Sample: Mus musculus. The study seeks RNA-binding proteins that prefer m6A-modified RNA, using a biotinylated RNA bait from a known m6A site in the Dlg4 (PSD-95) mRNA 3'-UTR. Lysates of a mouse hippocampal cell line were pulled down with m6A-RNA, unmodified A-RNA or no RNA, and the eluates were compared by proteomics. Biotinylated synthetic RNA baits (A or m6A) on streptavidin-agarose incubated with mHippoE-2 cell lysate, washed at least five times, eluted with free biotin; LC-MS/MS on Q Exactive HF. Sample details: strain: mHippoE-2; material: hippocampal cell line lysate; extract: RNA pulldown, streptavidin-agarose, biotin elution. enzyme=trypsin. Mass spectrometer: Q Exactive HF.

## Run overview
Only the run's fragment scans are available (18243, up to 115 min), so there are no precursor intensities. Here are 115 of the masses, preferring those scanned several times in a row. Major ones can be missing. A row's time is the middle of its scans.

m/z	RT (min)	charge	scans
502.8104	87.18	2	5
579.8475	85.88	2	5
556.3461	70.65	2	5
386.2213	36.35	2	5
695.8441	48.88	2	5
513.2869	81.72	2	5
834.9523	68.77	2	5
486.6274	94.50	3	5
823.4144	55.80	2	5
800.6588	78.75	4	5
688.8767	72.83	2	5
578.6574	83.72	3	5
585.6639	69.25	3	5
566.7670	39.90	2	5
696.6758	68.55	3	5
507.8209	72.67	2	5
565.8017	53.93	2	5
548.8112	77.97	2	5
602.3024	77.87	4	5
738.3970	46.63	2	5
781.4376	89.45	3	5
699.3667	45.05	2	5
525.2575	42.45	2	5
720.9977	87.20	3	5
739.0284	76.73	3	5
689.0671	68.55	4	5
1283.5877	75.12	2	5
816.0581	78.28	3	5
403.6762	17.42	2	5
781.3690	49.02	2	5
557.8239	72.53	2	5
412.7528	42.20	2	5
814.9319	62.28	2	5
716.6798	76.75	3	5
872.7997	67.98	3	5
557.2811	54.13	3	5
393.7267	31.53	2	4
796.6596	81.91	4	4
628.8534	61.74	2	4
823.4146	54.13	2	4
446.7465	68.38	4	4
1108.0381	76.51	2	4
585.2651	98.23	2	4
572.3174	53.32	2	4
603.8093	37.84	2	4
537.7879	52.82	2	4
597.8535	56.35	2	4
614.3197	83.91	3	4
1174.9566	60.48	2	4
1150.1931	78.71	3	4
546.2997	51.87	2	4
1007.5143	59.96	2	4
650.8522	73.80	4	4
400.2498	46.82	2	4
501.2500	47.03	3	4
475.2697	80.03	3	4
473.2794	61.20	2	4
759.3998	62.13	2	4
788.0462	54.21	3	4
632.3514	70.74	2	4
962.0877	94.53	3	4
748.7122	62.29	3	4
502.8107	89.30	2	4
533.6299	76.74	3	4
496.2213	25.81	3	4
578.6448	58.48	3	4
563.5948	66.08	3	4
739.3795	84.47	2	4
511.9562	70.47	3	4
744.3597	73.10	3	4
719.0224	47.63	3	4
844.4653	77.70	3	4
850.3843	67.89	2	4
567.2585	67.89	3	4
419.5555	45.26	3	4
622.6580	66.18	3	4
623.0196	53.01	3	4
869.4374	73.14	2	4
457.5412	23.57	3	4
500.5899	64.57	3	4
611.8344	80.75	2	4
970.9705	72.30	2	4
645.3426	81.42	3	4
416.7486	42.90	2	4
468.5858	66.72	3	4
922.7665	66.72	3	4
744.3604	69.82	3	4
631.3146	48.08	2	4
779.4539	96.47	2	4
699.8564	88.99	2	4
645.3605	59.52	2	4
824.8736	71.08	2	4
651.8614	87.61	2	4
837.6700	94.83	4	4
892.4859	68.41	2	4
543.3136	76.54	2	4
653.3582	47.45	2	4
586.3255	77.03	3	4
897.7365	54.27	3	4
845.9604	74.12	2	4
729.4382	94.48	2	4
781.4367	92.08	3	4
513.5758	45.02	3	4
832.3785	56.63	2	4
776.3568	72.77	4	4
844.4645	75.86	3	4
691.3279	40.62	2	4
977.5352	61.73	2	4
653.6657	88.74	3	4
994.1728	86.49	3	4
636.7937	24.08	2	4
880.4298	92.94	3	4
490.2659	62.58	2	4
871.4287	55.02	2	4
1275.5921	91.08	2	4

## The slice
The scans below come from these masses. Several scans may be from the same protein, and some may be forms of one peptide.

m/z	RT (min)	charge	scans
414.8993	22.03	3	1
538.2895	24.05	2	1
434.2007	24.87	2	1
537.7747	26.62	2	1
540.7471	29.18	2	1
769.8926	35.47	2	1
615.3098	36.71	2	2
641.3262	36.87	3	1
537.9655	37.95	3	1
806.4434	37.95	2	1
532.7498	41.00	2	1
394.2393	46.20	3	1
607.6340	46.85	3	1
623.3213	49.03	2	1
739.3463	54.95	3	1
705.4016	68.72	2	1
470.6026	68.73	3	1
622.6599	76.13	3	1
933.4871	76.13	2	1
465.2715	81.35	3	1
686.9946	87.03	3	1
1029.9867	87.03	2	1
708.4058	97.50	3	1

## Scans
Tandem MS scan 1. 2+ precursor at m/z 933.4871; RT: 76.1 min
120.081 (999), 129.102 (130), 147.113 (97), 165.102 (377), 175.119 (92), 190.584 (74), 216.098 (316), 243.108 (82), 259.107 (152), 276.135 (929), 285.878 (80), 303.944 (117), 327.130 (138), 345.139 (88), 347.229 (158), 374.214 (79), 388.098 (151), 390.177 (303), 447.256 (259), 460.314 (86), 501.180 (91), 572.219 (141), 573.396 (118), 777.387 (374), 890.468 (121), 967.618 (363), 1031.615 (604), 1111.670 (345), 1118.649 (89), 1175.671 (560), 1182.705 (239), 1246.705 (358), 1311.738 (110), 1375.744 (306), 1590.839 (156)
Ions assigned: 147.11 y1, 347.23 y3, 460.31 y4, 573.40 y5, 1031.62 y9, 1118.65 y10, 1175.67 y11, 1246.71 y12, 1375.74 y13, 1590.84 y15, 276.14 b2, 390.18 b3, 129.10 y1-H2O, 967.62 y9-CH4SO, 1111.67 y11-CH4SO, 1182.71 y12-CH4SO, 259.11 b2-NH3, 216.10 int. NT, 243.11 int. QN, 327.13 int. NTE-H2O, 345.14 int. NTE, 120.08 F immonium
Suggested sequence: FQNTEAGSPTIM[Oxidation]LLSLK
ID confidence: 99%
Protein: Helicase-like transcription factor (Hltf, Q6PCN7)

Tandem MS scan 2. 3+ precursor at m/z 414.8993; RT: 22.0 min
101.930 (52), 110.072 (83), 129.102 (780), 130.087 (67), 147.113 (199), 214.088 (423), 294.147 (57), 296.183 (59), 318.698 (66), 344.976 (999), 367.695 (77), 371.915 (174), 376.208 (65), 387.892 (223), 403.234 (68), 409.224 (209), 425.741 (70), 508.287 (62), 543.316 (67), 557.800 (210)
Ions assigned: 147.11 y1, 294.15 y2, 557.80 y9++, 129.10 b2++, 318.70 b5++, 376.21 b6++, 425.74 b7++, 130.09 y1-NH3, 543.32 y5-CH4SO, 367.70 b6-NH3++, 409.22 precursor-NH3+++, 508.29 int. KIEH, 110.07 H immonium
Suggested sequence: KKIEHDVVM[Oxidation]K
ID confidence: 99%
Protein: Leydig cell tumor 10 kDa protein homolog (D8Ertd738e, Q8R1F0)

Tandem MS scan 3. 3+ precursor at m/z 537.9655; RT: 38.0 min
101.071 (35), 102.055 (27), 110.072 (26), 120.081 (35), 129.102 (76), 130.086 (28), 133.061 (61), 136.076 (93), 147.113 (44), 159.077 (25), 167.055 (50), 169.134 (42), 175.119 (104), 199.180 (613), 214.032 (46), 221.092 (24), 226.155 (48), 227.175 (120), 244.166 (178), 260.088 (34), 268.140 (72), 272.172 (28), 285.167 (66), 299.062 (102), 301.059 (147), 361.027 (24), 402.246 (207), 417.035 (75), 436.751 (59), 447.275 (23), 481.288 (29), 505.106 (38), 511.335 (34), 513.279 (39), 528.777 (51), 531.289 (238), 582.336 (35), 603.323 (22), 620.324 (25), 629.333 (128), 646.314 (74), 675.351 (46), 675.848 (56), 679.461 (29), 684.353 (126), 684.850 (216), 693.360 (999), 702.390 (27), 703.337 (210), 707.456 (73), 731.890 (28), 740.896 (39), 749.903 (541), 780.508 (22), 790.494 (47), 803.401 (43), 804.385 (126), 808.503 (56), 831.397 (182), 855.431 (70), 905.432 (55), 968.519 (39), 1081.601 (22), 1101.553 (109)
Ions assigned: 175.12 y1, 402.25 y4, 531.29 y5, 646.31 y6, 703.34 y7, 804.39 y8, 905.43 y9, 1101.55 y11, 629.33 y12++, 693.36 y13++, 749.90 y14++, 227.18 b2, 511.34 b4, 707.46 b6, 808.50 b7, 1081.60 b10, 513.28 y5-H2O, 620.32 y12-H2O++, 684.35 y13-H2O++, 684.85 y13-NH3++, 740.90 y14-H2O++, 790.49 b7-H2O, 199.18 a2, 679.46 a6, 780.51 a7, 159.08 int. TG, 285.17 int. QR, 481.29 int. QRPV, 101.07 Q immonium, 102.06 E immonium
Suggested sequence: IIQRPVTTGDEGGLR
ID confidence: 99%
Protein: Helicase-like transcription factor (Hltf, Q6PCN7)

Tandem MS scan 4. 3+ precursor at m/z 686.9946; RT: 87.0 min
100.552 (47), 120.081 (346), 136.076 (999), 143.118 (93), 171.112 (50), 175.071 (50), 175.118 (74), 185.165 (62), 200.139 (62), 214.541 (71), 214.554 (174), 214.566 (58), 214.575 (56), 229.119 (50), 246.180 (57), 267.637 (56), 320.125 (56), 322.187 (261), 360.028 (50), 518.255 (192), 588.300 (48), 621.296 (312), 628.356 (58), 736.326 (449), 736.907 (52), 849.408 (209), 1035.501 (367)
Ions assigned: 175.12 y1, 322.19 y2, 267.64 y4++, 621.30 y5, 736.33 y6, 849.41 y7, 171.11 b2, 143.12 a2, 229.12 int. LD, 588.30 int. PTLEF, 120.08 F immonium, 136.08 Y immonium
Suggested sequence: GLPTLEFSDSYLDSPDFR
ID confidence: 90%
Protein: Rho GTPase-activating protein 42 (Arhgap42, B2RQE8)

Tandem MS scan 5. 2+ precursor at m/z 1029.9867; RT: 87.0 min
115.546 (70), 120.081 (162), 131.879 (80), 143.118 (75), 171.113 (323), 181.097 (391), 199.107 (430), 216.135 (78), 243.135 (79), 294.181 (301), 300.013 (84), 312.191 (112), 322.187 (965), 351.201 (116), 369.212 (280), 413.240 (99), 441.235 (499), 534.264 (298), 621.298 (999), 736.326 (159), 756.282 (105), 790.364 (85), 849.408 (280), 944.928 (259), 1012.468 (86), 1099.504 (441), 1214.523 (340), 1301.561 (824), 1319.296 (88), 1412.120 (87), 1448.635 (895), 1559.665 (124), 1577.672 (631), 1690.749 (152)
The same neutral mass as scan 4, in a different charge state and at about the same time. Shared peaks include scan 4's b2, y2, y5, y6 and y7.
Ions assigned: 322.19 y2, 534.26 y4, 621.30 y5, 736.33 y6, 849.41 y7, 1012.47 y8, 1099.50 y9, 1214.52 y10, 1301.56 y11, 1448.64 y12, 1577.67 y13, 1690.75 y14, 944.93 y16++, 171.11 b2, 369.21 b4, 1559.67 y13-H2O, 351.20 b4-H2O, 143.12 a2, 181.10 int. PT-H2O, 199.11 int. PT, 243.14 int. LE, 294.18 int. LPT-H2O, 312.19 int. LPT, 441.24 int. PTLE, 120.08 F immonium
Suggested sequence: GLPTLEFSDSYLDSPDFR
ID confidence: 99%
Protein: Rho GTPase-activating protein 42 (Arhgap42, B2RQE8)

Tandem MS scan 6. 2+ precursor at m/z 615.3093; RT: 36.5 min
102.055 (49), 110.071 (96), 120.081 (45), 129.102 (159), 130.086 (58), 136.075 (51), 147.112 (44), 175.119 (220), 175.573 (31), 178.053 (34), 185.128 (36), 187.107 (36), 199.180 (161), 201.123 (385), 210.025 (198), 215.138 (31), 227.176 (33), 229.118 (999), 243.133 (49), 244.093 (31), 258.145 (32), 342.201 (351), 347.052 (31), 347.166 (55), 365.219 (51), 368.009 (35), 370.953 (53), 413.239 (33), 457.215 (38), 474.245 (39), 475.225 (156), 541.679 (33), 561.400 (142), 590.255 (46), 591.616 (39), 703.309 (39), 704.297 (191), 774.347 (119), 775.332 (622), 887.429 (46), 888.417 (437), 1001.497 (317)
Ions assigned: no ion series assigned
Suggested sequence: unidentified

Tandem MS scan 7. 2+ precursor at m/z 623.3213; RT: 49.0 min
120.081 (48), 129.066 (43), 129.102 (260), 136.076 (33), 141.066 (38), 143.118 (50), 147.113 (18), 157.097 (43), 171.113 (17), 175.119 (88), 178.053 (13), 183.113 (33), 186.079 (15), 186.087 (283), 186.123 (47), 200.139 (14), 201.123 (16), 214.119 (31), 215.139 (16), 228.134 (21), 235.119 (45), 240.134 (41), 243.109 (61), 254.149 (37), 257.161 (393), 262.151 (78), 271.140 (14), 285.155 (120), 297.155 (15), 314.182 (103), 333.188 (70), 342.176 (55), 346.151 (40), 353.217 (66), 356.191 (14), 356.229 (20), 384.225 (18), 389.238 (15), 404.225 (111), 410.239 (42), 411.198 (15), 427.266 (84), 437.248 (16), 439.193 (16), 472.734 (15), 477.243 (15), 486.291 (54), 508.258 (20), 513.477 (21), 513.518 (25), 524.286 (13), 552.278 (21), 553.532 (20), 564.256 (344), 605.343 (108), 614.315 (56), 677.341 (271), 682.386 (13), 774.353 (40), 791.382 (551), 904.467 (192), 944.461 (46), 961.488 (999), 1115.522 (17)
Ions assigned: 175.12 y1, 262.15 y2, 333.19 y3, 404.23 y4, 564.26 y5, 677.34 y6, 791.38 y7, 904.47 y8, 961.49 y9, 129.07 b2, 186.09 b3, 285.16 b4, 342.18 b5, 682.39 b8, 774.35 y7-NH3, 944.46 y9-NH3, 472.73 y9-NH3++, 437.25 b6-H2O, 552.28 b7-NH3, 257.16 a4, 314.18 a5, 614.32 precursor-H2O++, 129.10 int. GV-CO, 143.12 int. GL-CO, 157.10 int. GV, 171.11 int. GL, 200.14 int. LN-CO, 214.12 int. GGV, 228.13 int. LN, 271.14 int. GGVG, 384.23 int. VGLN
Suggested sequence: AGGVGLNLC[Carbamidomethyl]AASR
ID confidence: 99%
Protein: Helicase-like transcription factor (Hltf, Q6PCN7)

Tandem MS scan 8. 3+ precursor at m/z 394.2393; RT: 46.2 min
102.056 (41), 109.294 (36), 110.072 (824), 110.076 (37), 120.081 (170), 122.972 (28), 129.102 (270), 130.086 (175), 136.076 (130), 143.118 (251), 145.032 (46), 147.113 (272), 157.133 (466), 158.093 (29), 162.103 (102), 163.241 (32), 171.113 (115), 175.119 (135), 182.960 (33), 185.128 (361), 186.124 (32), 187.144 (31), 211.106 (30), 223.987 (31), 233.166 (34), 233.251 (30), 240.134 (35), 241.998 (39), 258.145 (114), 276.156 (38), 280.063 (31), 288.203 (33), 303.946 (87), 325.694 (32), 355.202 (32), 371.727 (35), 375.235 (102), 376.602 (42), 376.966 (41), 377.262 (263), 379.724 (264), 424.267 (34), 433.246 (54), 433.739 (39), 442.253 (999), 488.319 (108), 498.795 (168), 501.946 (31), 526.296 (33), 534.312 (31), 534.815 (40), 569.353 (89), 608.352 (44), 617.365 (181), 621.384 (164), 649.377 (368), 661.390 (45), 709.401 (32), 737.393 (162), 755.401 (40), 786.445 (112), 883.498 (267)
Ions assigned: 147.11 y1, 276.16 y2, 786.45 y7, 883.50 y8, 442.25 y8++, 498.80 y9++, 534.31 y10++, 185.13 b2, 129.10 y1-H2O, 130.09 y1-NH3, 258.15 y2-H2O, 433.25 y8-H2O++, 433.74 y8-NH3++, 157.13 a2, 143.12 int. GL-CO, 171.11 int. GL, 424.27 int. RPGL, 608.35 int. PSRPGL, 102.06 E immonium, 534.82 y10++ 13C
Suggested sequence: LALPSRPGLEK
ID confidence: 99%
Protein: Uncharacterized protein C19orf47 homolog (2310022A10Rik, G5E8E3)

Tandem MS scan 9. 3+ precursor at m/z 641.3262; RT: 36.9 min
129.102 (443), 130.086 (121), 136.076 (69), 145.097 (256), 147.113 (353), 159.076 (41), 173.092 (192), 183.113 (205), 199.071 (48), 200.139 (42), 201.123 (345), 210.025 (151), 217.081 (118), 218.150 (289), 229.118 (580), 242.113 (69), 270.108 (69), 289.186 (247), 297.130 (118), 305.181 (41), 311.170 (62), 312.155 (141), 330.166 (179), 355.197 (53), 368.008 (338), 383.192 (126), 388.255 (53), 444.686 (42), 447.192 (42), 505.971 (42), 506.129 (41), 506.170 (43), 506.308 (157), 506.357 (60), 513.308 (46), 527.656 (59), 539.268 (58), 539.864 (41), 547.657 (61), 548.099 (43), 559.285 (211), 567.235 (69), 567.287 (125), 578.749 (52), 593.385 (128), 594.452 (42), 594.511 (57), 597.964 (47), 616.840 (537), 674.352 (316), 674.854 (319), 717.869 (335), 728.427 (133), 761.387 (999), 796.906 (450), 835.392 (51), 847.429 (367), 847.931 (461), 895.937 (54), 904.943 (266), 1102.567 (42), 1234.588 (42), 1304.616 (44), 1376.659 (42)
Ions assigned: 147.11 y1, 218.15 y2, 289.19 y3, 145.10 y3++, 388.26 y4, 728.43 y8, 616.84 y12++, 674.35 y13++, 717.87 y14++, 761.39 y15++, 796.91 y16++, 847.43 y17++, 904.94 y18++, 229.12 b2, 330.17 b3, 129.10 y1-H2O, 130.09 y1-NH3, 200.14 y2-H2O, 895.94 y18-H2O++, 312.16 b3-H2O, 383.19 b4-H2O, 201.12 a2, 159.08 int. AS, 173.09 int. TA, 199.07 int. DT-H2O, 217.08 int. DT, 242.11 int. PGS, 136.08 Y immonium, 674.85 y13++ 13C, 847.93 y17++ 13C
Suggested sequence: LDTASSN[Deamidated]GYQRPGSVVAAK
ID confidence: 99%
Protein: Rho GTPase-activating protein 42 (Arhgap42, B2RQE8)

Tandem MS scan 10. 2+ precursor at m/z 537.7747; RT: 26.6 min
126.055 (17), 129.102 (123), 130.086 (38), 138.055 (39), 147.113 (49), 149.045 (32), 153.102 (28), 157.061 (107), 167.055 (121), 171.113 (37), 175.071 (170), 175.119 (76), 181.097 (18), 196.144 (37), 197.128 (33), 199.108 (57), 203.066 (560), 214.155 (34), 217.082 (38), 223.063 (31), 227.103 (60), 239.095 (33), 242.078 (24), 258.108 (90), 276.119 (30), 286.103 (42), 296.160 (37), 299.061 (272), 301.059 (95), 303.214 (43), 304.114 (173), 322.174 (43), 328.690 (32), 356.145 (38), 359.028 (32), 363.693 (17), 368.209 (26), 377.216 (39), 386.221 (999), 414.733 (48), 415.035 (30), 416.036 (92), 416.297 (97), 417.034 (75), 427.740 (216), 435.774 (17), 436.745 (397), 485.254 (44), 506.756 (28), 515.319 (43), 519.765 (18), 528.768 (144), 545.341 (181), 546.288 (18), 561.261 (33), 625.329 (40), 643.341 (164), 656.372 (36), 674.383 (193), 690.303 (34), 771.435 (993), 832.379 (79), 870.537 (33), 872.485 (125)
Ions assigned: 147.11 y1, 303.21 y2, 416.30 y3, 545.34 y4, 674.38 y5, 771.44 y6, 386.22 y6++, 872.49 y7, 436.75 y7++, 203.07 b2, 304.11 b3, 129.10 y1-H2O, 130.09 y1-NH3, 656.37 y5-H2O, 328.69 y5-H2O++, 377.22 y6-H2O++, 427.74 y7-H2O++, 485.25 y8-H2O++, 286.10 b3-H2O, 175.07 a2, 276.12 a3, 528.77 precursor-H2O++, 171.11 int. TP-CO, 181.10 int. TP-H2O, 199.11 int. TP, 217.08 int. DT, 227.10 int. PE, 356.15 int. PEE, 625.33 int. PEELR
Suggested sequence: SDTPEELRK
ID confidence: 99%
Protein: Helicase-like transcription factor (Hltf, Q6PCN7)

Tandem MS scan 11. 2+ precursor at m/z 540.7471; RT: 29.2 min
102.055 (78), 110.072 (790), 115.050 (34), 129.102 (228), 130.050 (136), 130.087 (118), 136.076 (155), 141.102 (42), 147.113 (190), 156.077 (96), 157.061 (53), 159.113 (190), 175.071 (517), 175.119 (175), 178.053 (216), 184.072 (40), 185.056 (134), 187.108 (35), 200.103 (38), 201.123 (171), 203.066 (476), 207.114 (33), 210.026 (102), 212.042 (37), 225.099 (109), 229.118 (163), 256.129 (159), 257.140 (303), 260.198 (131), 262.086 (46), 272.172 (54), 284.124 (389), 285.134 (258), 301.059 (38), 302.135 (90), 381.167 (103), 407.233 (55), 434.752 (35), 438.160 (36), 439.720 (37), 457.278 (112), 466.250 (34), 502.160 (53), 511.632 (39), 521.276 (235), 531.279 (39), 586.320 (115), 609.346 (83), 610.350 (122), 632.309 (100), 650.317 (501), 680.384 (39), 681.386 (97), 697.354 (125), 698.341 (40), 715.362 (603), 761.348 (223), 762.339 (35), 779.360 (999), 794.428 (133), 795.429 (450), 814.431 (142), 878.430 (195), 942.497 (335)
Ions assigned: 147.11 y1, 260.20 y2, 407.23 y3, 521.28 y4, 650.32 y5, 779.36 y6, 878.43 y7, 439.72 y7++, 203.07 b2, 302.14 b3, 129.10 y1-H2O, 130.09 y1-NH3, 457.28 y4-CH4SO, 586.32 y5-CH4SO, 632.31 y5-H2O, 715.36 y6-CH4SO, 761.35 y6-H2O, 762.34 y6-NH3, 814.43 y7-CH4SO, 185.06 b2-H2O, 284.12 b3-H2O, 175.07 a2, 159.11 int. SV-CO, 187.11 int. SV, 201.12 int. VE-CO, 229.12 int. VE, 262.09 int. NM[Oxidation], 102.06 E immonium
Suggested sequence: DSVEENM[Oxidation]LK
ID confidence: 99%
Protein: Helicase-like transcription factor (Hltf, Q6PCN7)

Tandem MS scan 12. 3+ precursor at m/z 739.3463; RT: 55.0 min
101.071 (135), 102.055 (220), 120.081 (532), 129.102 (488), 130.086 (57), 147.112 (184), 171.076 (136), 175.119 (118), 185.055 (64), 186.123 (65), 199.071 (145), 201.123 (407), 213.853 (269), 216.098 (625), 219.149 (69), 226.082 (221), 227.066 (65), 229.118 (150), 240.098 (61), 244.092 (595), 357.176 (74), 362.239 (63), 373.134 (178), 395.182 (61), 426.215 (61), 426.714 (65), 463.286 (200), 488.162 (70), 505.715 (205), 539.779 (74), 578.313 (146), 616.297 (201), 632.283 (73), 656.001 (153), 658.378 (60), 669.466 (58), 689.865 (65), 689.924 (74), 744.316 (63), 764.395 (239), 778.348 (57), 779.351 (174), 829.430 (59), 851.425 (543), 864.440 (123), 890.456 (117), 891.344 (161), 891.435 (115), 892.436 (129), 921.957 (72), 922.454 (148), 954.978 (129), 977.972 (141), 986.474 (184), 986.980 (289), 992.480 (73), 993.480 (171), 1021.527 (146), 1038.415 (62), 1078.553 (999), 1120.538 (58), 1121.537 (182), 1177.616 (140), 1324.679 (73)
Ions assigned: no ion series assigned
Suggested sequence: unidentified

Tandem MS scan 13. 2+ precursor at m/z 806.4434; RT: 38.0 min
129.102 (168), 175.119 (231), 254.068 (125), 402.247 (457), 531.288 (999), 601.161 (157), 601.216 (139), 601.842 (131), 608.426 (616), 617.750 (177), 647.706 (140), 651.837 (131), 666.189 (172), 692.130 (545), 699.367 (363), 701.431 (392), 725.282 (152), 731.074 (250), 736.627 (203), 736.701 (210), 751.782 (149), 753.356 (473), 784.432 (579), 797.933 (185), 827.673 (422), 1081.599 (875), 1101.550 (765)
The same neutral mass as scan 3, in a different charge state and at about the same time. The peaks in common include that scan's b10, y1, y4, y5 and y11.
Ions assigned: 175.12 y1, 402.25 y4, 531.29 y5, 1101.55 y11, 1081.60 b10, 797.93 precursor-NH3++
Suggested sequence: IIQRPVTTGDEGGLR
ID confidence: 90%
Protein: Helicase-like transcription factor (Hltf, Q6PCN7)

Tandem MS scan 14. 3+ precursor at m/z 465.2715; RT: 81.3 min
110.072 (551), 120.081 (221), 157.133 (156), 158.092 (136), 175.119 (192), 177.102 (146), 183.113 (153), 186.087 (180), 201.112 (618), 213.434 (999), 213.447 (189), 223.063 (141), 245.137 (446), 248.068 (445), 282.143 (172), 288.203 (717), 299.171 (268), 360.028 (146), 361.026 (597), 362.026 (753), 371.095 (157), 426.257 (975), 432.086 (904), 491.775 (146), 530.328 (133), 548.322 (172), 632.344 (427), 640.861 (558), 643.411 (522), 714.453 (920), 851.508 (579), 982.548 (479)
Ions assigned: 175.12 y1, 288.20 y2, 530.33 y4, 643.41 y5, 714.45 y6, 851.51 y7, 426.26 y7++, 982.55 y8, 491.78 y8++, 548.32 y9++, 640.86 y11++, 299.17 b3, 158.09 y1-NH3, 632.34 y11-NH3++, 282.14 b3-NH3, 186.09 int. NA, 110.07 H immonium
Suggested sequence: INALMHALIELR
ID confidence: 99%
Protein: Helicase-like transcription factor (Hltf, Q6PCN7)

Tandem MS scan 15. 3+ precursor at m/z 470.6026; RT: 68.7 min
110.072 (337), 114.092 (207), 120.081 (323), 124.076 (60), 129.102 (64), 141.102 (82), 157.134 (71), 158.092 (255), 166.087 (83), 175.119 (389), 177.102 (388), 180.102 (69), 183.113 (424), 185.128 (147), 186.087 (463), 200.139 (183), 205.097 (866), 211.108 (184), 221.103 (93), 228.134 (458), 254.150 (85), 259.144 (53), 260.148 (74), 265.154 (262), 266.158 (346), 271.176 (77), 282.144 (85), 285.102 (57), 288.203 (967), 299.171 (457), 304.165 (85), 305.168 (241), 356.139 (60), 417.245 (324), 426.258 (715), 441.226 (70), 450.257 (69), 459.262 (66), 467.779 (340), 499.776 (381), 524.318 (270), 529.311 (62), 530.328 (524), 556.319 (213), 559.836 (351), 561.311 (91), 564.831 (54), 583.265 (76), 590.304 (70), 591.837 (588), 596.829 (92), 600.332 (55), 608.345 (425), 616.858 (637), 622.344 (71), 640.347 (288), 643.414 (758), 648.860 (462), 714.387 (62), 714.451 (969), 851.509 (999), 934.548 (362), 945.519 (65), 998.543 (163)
Compared with scan 14, this peptide measures about 15.99 Da heavier. The peaks in common include scan 14's b3, y1, y2, y4, y5, y6, y7 and y7++. Moved by the same mass, divided by the ion's charge: that scan's y8 to 998.54, y8++ to 499.78, y9++ to 556.32, y11++ to 648.86.
Ions assigned: 175.12 y1, 288.20 y2, 417.25 y3, 530.33 y4, 643.41 y5, 714.45 y6, 851.51 y7, 426.26 y7++, 998.54 y8, 499.78 y8++, 556.32 y9++, 591.84 y10++, 648.86 y11++, 228.13 b2, 299.17 b3, 158.09 y1-NH3, 934.55 y8-CH4SO, 467.78 y8-CH4SO++, 524.32 y9-CH4SO++, 559.84 y10-CH4SO++, 616.86 y11-CH4SO++, 640.35 y11-NH3++, 211.11 b2-NH3, 282.14 b3-NH3, 200.14 a2, 271.18 a3, 157.13 int. AL-CO, 185.13 int. AL, 186.09 int. NA, 285.10 int. M[Oxidation]H, 356.14 int. M[Oxidation]HA, 110.07 H immonium
Suggested sequence: INALM[Oxidation]HALIELR
ID confidence: 99%
Protein: Helicase-like transcription factor (Hltf, Q6PCN7)

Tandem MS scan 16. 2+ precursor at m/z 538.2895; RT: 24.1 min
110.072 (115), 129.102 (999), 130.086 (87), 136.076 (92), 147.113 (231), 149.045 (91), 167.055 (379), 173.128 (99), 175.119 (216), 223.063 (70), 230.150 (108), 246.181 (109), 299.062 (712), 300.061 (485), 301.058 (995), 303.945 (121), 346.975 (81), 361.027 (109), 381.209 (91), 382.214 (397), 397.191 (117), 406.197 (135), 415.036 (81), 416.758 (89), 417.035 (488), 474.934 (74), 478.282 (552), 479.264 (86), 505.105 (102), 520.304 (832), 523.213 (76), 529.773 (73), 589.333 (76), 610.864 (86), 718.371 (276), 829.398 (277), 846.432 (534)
Ions assigned: 175.12 y1, 589.33 y5, 718.37 y6, 846.43 y7, 230.15 b2, 829.40 y7-NH3, 529.77 precursor-NH3++
Suggested sequence: TKQEVEVSR
ID confidence: 85%

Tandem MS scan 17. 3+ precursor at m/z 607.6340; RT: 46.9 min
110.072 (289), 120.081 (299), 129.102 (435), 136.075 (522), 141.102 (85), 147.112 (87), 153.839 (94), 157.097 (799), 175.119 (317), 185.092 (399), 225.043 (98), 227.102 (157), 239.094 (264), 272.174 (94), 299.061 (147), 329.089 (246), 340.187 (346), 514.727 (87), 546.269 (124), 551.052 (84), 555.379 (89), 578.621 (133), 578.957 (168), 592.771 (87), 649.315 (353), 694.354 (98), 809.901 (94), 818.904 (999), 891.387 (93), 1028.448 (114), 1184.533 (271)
Ions assigned: 175.12 y1, 891.39 y7, 1028.45 y8, 514.73 y8++, 1184.53 y10, 592.77 y10++, 649.32 y11++, 818.90 y14++, 546.27 y14+++, 578.62 y15+++, 185.09 b2, 809.90 y14-H2O++, 157.10 a2, 227.10 int. PE, 340.19 int. PEL, 110.07 H immonium, 120.08 F immonium, 578.96 y15+++ 13C
Suggested sequence: SPPELIGVHC[Carbamidomethyl]THGFNR
ID confidence: 90%
Protein: mRNA-capping enzyme (Rngtt, O55236)

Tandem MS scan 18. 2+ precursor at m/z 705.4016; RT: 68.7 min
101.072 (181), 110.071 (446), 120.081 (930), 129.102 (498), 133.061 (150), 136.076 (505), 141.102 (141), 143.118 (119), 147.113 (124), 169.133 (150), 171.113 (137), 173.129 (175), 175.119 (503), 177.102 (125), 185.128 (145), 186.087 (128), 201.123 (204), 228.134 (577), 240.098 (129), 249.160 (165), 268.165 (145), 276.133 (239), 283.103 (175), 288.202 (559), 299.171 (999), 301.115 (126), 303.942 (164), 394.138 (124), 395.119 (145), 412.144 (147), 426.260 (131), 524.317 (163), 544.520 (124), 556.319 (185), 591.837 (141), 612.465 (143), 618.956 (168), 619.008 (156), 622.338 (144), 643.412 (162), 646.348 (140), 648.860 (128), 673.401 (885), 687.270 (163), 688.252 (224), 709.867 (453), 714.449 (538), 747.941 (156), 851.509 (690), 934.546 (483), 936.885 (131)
Same neutral mass as scan 15, in a different charge state and at about the same time. Recurring here: that scan's y2, y5, y6, y7, y7++, y9++, y10++ and y11++.
Ions assigned: 175.12 y1, 288.20 y2, 643.41 y5, 714.45 y6, 851.51 y7, 426.26 y7++, 556.32 y9++, 591.84 y10++, 648.86 y11++, 228.13 b2, 299.17 b3, 934.55 y8-CH4SO, 524.32 y9-CH4SO++, 673.40 precursor-CH4SO++, 110.07 H immonium
Suggested sequence: INALM[Oxidation]HALIELR
ID confidence: 99%
Protein: Helicase-like transcription factor (Hltf, Q6PCN7)

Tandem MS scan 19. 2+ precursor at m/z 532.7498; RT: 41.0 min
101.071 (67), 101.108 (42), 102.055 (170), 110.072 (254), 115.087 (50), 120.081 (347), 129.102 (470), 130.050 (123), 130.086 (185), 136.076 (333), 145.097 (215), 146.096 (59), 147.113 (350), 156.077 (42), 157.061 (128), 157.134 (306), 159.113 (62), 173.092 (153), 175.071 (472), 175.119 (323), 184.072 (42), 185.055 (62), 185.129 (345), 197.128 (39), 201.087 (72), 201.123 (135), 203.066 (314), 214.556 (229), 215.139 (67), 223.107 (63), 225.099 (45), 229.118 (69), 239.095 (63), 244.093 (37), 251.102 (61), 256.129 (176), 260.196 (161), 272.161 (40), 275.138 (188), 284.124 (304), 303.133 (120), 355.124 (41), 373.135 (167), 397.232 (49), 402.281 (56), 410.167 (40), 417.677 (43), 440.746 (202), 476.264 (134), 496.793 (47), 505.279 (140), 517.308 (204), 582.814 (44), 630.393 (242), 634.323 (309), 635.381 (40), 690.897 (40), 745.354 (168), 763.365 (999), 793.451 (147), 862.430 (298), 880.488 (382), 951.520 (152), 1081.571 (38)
Compared with scan 11, this peptide measures about 15.99 Da lighter. The peaks in common include that scan's b2, y1 and y2. Moved by the same mass: scan 11's y4 to 505.28, y5 to 634.32, y6 to 763.37, y7 to 862.43.
Ions assigned: 147.11 y1, 260.20 y2, 505.28 y4, 634.32 y5, 763.37 y6, 862.43 y7, 203.07 b2, 129.10 y1-H2O, 130.09 y1-NH3, 745.35 y6-H2O, 185.06 b2-H2O, 284.12 b3-H2O, 175.07 a2, 355.12 int. EEN-H2O, 373.14 int. EEN, 101.11 K immonium, 102.06 E immonium
Suggested sequence: DSVEENMLK
ID confidence: 99%
Protein: Helicase-like transcription factor (Hltf, Q6PCN7)
Probably mixed in: LASYLDKVR, 2+, precursor 532.81. Ions: 175.12 y1, 185.13 b2, 272.16 b3, 402.28 y3, 517.31 y4, 630.39 y5, 793.45 y6, 880.49 y7, 951.52 y8

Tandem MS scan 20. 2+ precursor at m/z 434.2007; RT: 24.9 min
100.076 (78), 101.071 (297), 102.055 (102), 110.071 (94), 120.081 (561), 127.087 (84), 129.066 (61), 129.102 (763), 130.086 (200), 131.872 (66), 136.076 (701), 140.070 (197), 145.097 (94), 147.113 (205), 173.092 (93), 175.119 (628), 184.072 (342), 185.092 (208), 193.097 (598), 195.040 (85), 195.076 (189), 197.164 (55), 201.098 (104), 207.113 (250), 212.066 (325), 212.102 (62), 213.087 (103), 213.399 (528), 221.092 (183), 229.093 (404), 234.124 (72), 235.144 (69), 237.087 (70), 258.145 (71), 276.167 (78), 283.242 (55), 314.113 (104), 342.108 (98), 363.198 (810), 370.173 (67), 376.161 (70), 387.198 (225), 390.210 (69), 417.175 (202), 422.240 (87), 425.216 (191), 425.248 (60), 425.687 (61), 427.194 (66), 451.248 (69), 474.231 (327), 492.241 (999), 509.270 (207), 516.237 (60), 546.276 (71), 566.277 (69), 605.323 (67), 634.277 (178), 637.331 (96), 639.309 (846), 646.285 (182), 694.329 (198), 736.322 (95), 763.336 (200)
Ions assigned: 175.12 y1, 276.17 y2, 363.20 y3, 492.24 y4, 639.31 y5, 229.09 b2, 376.16 b3, 474.23 y4-H2O, 736.32 y6-NH3, 212.07 b2-NH3, 201.10 a2, 425.69 precursor-NH3++, 102.06 E immonium, 120.08 F immonium
Suggested sequence: NNFESTR
ID confidence: 99%
Protein: Rho GTPase-activating protein 42 (Arhgap42, B2RQE8)

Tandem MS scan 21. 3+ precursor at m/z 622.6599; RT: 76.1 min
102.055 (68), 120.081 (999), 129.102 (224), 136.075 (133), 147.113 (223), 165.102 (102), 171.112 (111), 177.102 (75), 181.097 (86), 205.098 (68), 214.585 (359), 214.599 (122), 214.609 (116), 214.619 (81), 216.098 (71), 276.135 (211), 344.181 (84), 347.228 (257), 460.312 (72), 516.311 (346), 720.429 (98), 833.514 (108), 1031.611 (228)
Same neutral mass as scan 1, in a different charge state and at about the same time. The peaks in common include scan 1's b2, y1, y3, y4 and y9.
Ions assigned: 147.11 y1, 347.23 y3, 460.31 y4, 720.43 y6, 833.51 y7, 1031.61 y9, 516.31 y9++, 276.14 b2, 129.10 y1-H2O, 216.10 int. NT, 102.06 E immonium, 120.08 F immonium
Suggested sequence: FQNTEAGSPTIM[Oxidation]LLSLK
ID confidence: 90%
Protein: Helicase-like transcription factor (Hltf, Q6PCN7)

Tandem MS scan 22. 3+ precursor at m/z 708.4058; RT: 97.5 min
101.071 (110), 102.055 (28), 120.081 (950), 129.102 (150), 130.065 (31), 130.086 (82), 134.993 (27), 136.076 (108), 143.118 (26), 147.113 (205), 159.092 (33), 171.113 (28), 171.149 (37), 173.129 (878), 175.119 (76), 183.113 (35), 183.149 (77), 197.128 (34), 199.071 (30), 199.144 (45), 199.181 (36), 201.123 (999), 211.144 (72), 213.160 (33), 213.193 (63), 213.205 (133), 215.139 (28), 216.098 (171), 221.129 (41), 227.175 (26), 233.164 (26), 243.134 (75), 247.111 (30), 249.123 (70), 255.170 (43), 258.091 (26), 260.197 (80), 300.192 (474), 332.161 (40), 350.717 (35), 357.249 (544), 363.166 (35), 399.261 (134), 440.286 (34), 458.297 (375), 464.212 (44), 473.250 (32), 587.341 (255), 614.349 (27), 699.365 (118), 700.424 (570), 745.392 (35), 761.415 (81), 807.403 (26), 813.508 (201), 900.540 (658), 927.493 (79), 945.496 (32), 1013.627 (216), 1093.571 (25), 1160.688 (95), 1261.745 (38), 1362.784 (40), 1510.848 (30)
Ions assigned: 147.11 y1, 260.20 y2, 357.25 y3, 458.30 y4, 587.34 y5, 700.42 y6, 350.72 y6++, 813.51 y7, 900.54 y8, 1013.63 y9, 1160.69 y10, 1261.75 y11, 1362.78 y12, 201.12 b2, 300.19 b3, 399.26 b4, 614.35 b6, 761.42 b7, 129.10 y1-H2O, 130.09 y1-NH3, 440.29 y4-H2O, 183.11 b2-H2O, 945.50 b9-H2O, 173.13 a2, 171.15 int. VV-CO, 183.15 int. PL-CO, 199.14 int. VV, 199.18 int. LI-CO, 211.14 int. PL, 213.16 int. LV, 215.14 int. IE-CO, 216.10 int. SQ, 221.13 int. FT-CO, 227.18 int. LI, 243.13 int. IE, 249.12 int. FT, 363.17 int. SQF, 464.21 int. SQFT, 101.07 Q immonium, 102.06 E immonium, 120.08 F immonium
Suggested sequence: SLVVSQFTTFLSLIETPLK
ID confidence: 99%
Protein: Helicase-like transcription factor (Hltf, Q6PCN7)

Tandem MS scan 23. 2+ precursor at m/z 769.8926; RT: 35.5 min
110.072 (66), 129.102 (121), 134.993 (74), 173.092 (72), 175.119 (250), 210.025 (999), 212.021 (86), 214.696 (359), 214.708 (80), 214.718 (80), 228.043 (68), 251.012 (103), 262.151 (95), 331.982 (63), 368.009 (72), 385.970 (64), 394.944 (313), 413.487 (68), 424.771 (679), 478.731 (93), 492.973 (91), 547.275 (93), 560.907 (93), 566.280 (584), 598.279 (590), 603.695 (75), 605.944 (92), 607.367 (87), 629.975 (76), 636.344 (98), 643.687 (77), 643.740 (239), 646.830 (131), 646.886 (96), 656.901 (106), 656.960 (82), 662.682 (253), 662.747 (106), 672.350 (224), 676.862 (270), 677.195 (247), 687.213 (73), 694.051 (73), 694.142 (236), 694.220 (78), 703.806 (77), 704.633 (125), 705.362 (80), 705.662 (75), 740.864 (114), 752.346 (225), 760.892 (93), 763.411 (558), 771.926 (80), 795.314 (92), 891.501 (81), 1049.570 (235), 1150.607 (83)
Ions assigned: 175.12 y1, 262.15 y2, 763.41 y7, 891.50 y8, 1049.57 y10, 676.86 y13++, 478.73 b10-H2O++, 760.89 precursor-H2O++
Suggested sequence: ADTTTGTKPTGVFSR
ID confidence: 99%
Protein: Uncharacterized protein C19orf47 homolog (2310022A10Rik, G5E8E3)

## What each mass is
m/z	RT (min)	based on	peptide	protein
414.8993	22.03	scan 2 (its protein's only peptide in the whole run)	KKIEHDVVM[Oxidation]K	D8Ertd738e (rests on one peptide)
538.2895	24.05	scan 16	TKQEVEVSR	-
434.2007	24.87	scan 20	NNFESTR	Arhgap42
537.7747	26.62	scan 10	SDTPEELRK	Hltf
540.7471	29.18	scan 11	DSVEENM[Oxidation]LK	Hltf
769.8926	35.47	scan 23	ADTTTGTKPTGVFSR	Uncharacterized protein C19orf47 homolog (G5E8E3)
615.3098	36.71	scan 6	not assigned	-
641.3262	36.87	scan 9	LDTASSN[Deamidated]GYQRPGSVVAAK	Arhgap42
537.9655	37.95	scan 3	IIQRPVTTGDEGGLR	Hltf
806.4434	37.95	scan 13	IIQRPVTTGDEGGLR	Hltf
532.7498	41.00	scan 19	DSVEENMLK	Hltf
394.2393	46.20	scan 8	LALPSRPGLEK	Uncharacterized protein C19orf47 homolog (G5E8E3)
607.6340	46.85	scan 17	SPPELIGVHC[Carbamidomethyl]THGFNR	Rngtt
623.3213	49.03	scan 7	AGGVGLNLC[Carbamidomethyl]AASR	Hltf
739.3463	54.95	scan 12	not assigned	-
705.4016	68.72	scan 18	INALM[Oxidation]HALIELR	Hltf
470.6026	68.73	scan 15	INALM[Oxidation]HALIELR	Hltf
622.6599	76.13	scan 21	FQNTEAGSPTIM[Oxidation]LLSLK	Hltf
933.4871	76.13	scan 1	FQNTEAGSPTIM[Oxidation]LLSLK	Hltf
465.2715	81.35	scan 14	INALMHALIELR	Hltf
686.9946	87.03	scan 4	GLPTLEFSDSYLDSPDFR	Arhgap42
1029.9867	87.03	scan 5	GLPTLEFSDSYLDSPDFR	Arhgap42
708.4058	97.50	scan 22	SLVVSQFTTFLSLIETPLK	Hltf

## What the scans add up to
- Scans 1, 3, 7, 10, 11, 13, 14, 15, 18, 19, 21 and 22: 7 peptides of Helicase-like transcription factor (Hltf, Q6PCN7). These scans cover residues 611-625, 728-736, 829-840, 848-866, 891-920 and 958-966 of its 1003 residues.
- Scans 4, 5, 9 and 20: 3 peptides of Rho GTPase-activating protein 42 (Arhgap42, B2RQE8). These scans cover residues 2-19, 203-209 and 751-769 of its 841 residues.
- Scans 8 and 23: 2 peptides of Uncharacterized protein C19orf47 homolog (2310022A10Rik, G5E8E3). These scans cover residues 240-254 and 323-333 of its 413 residues.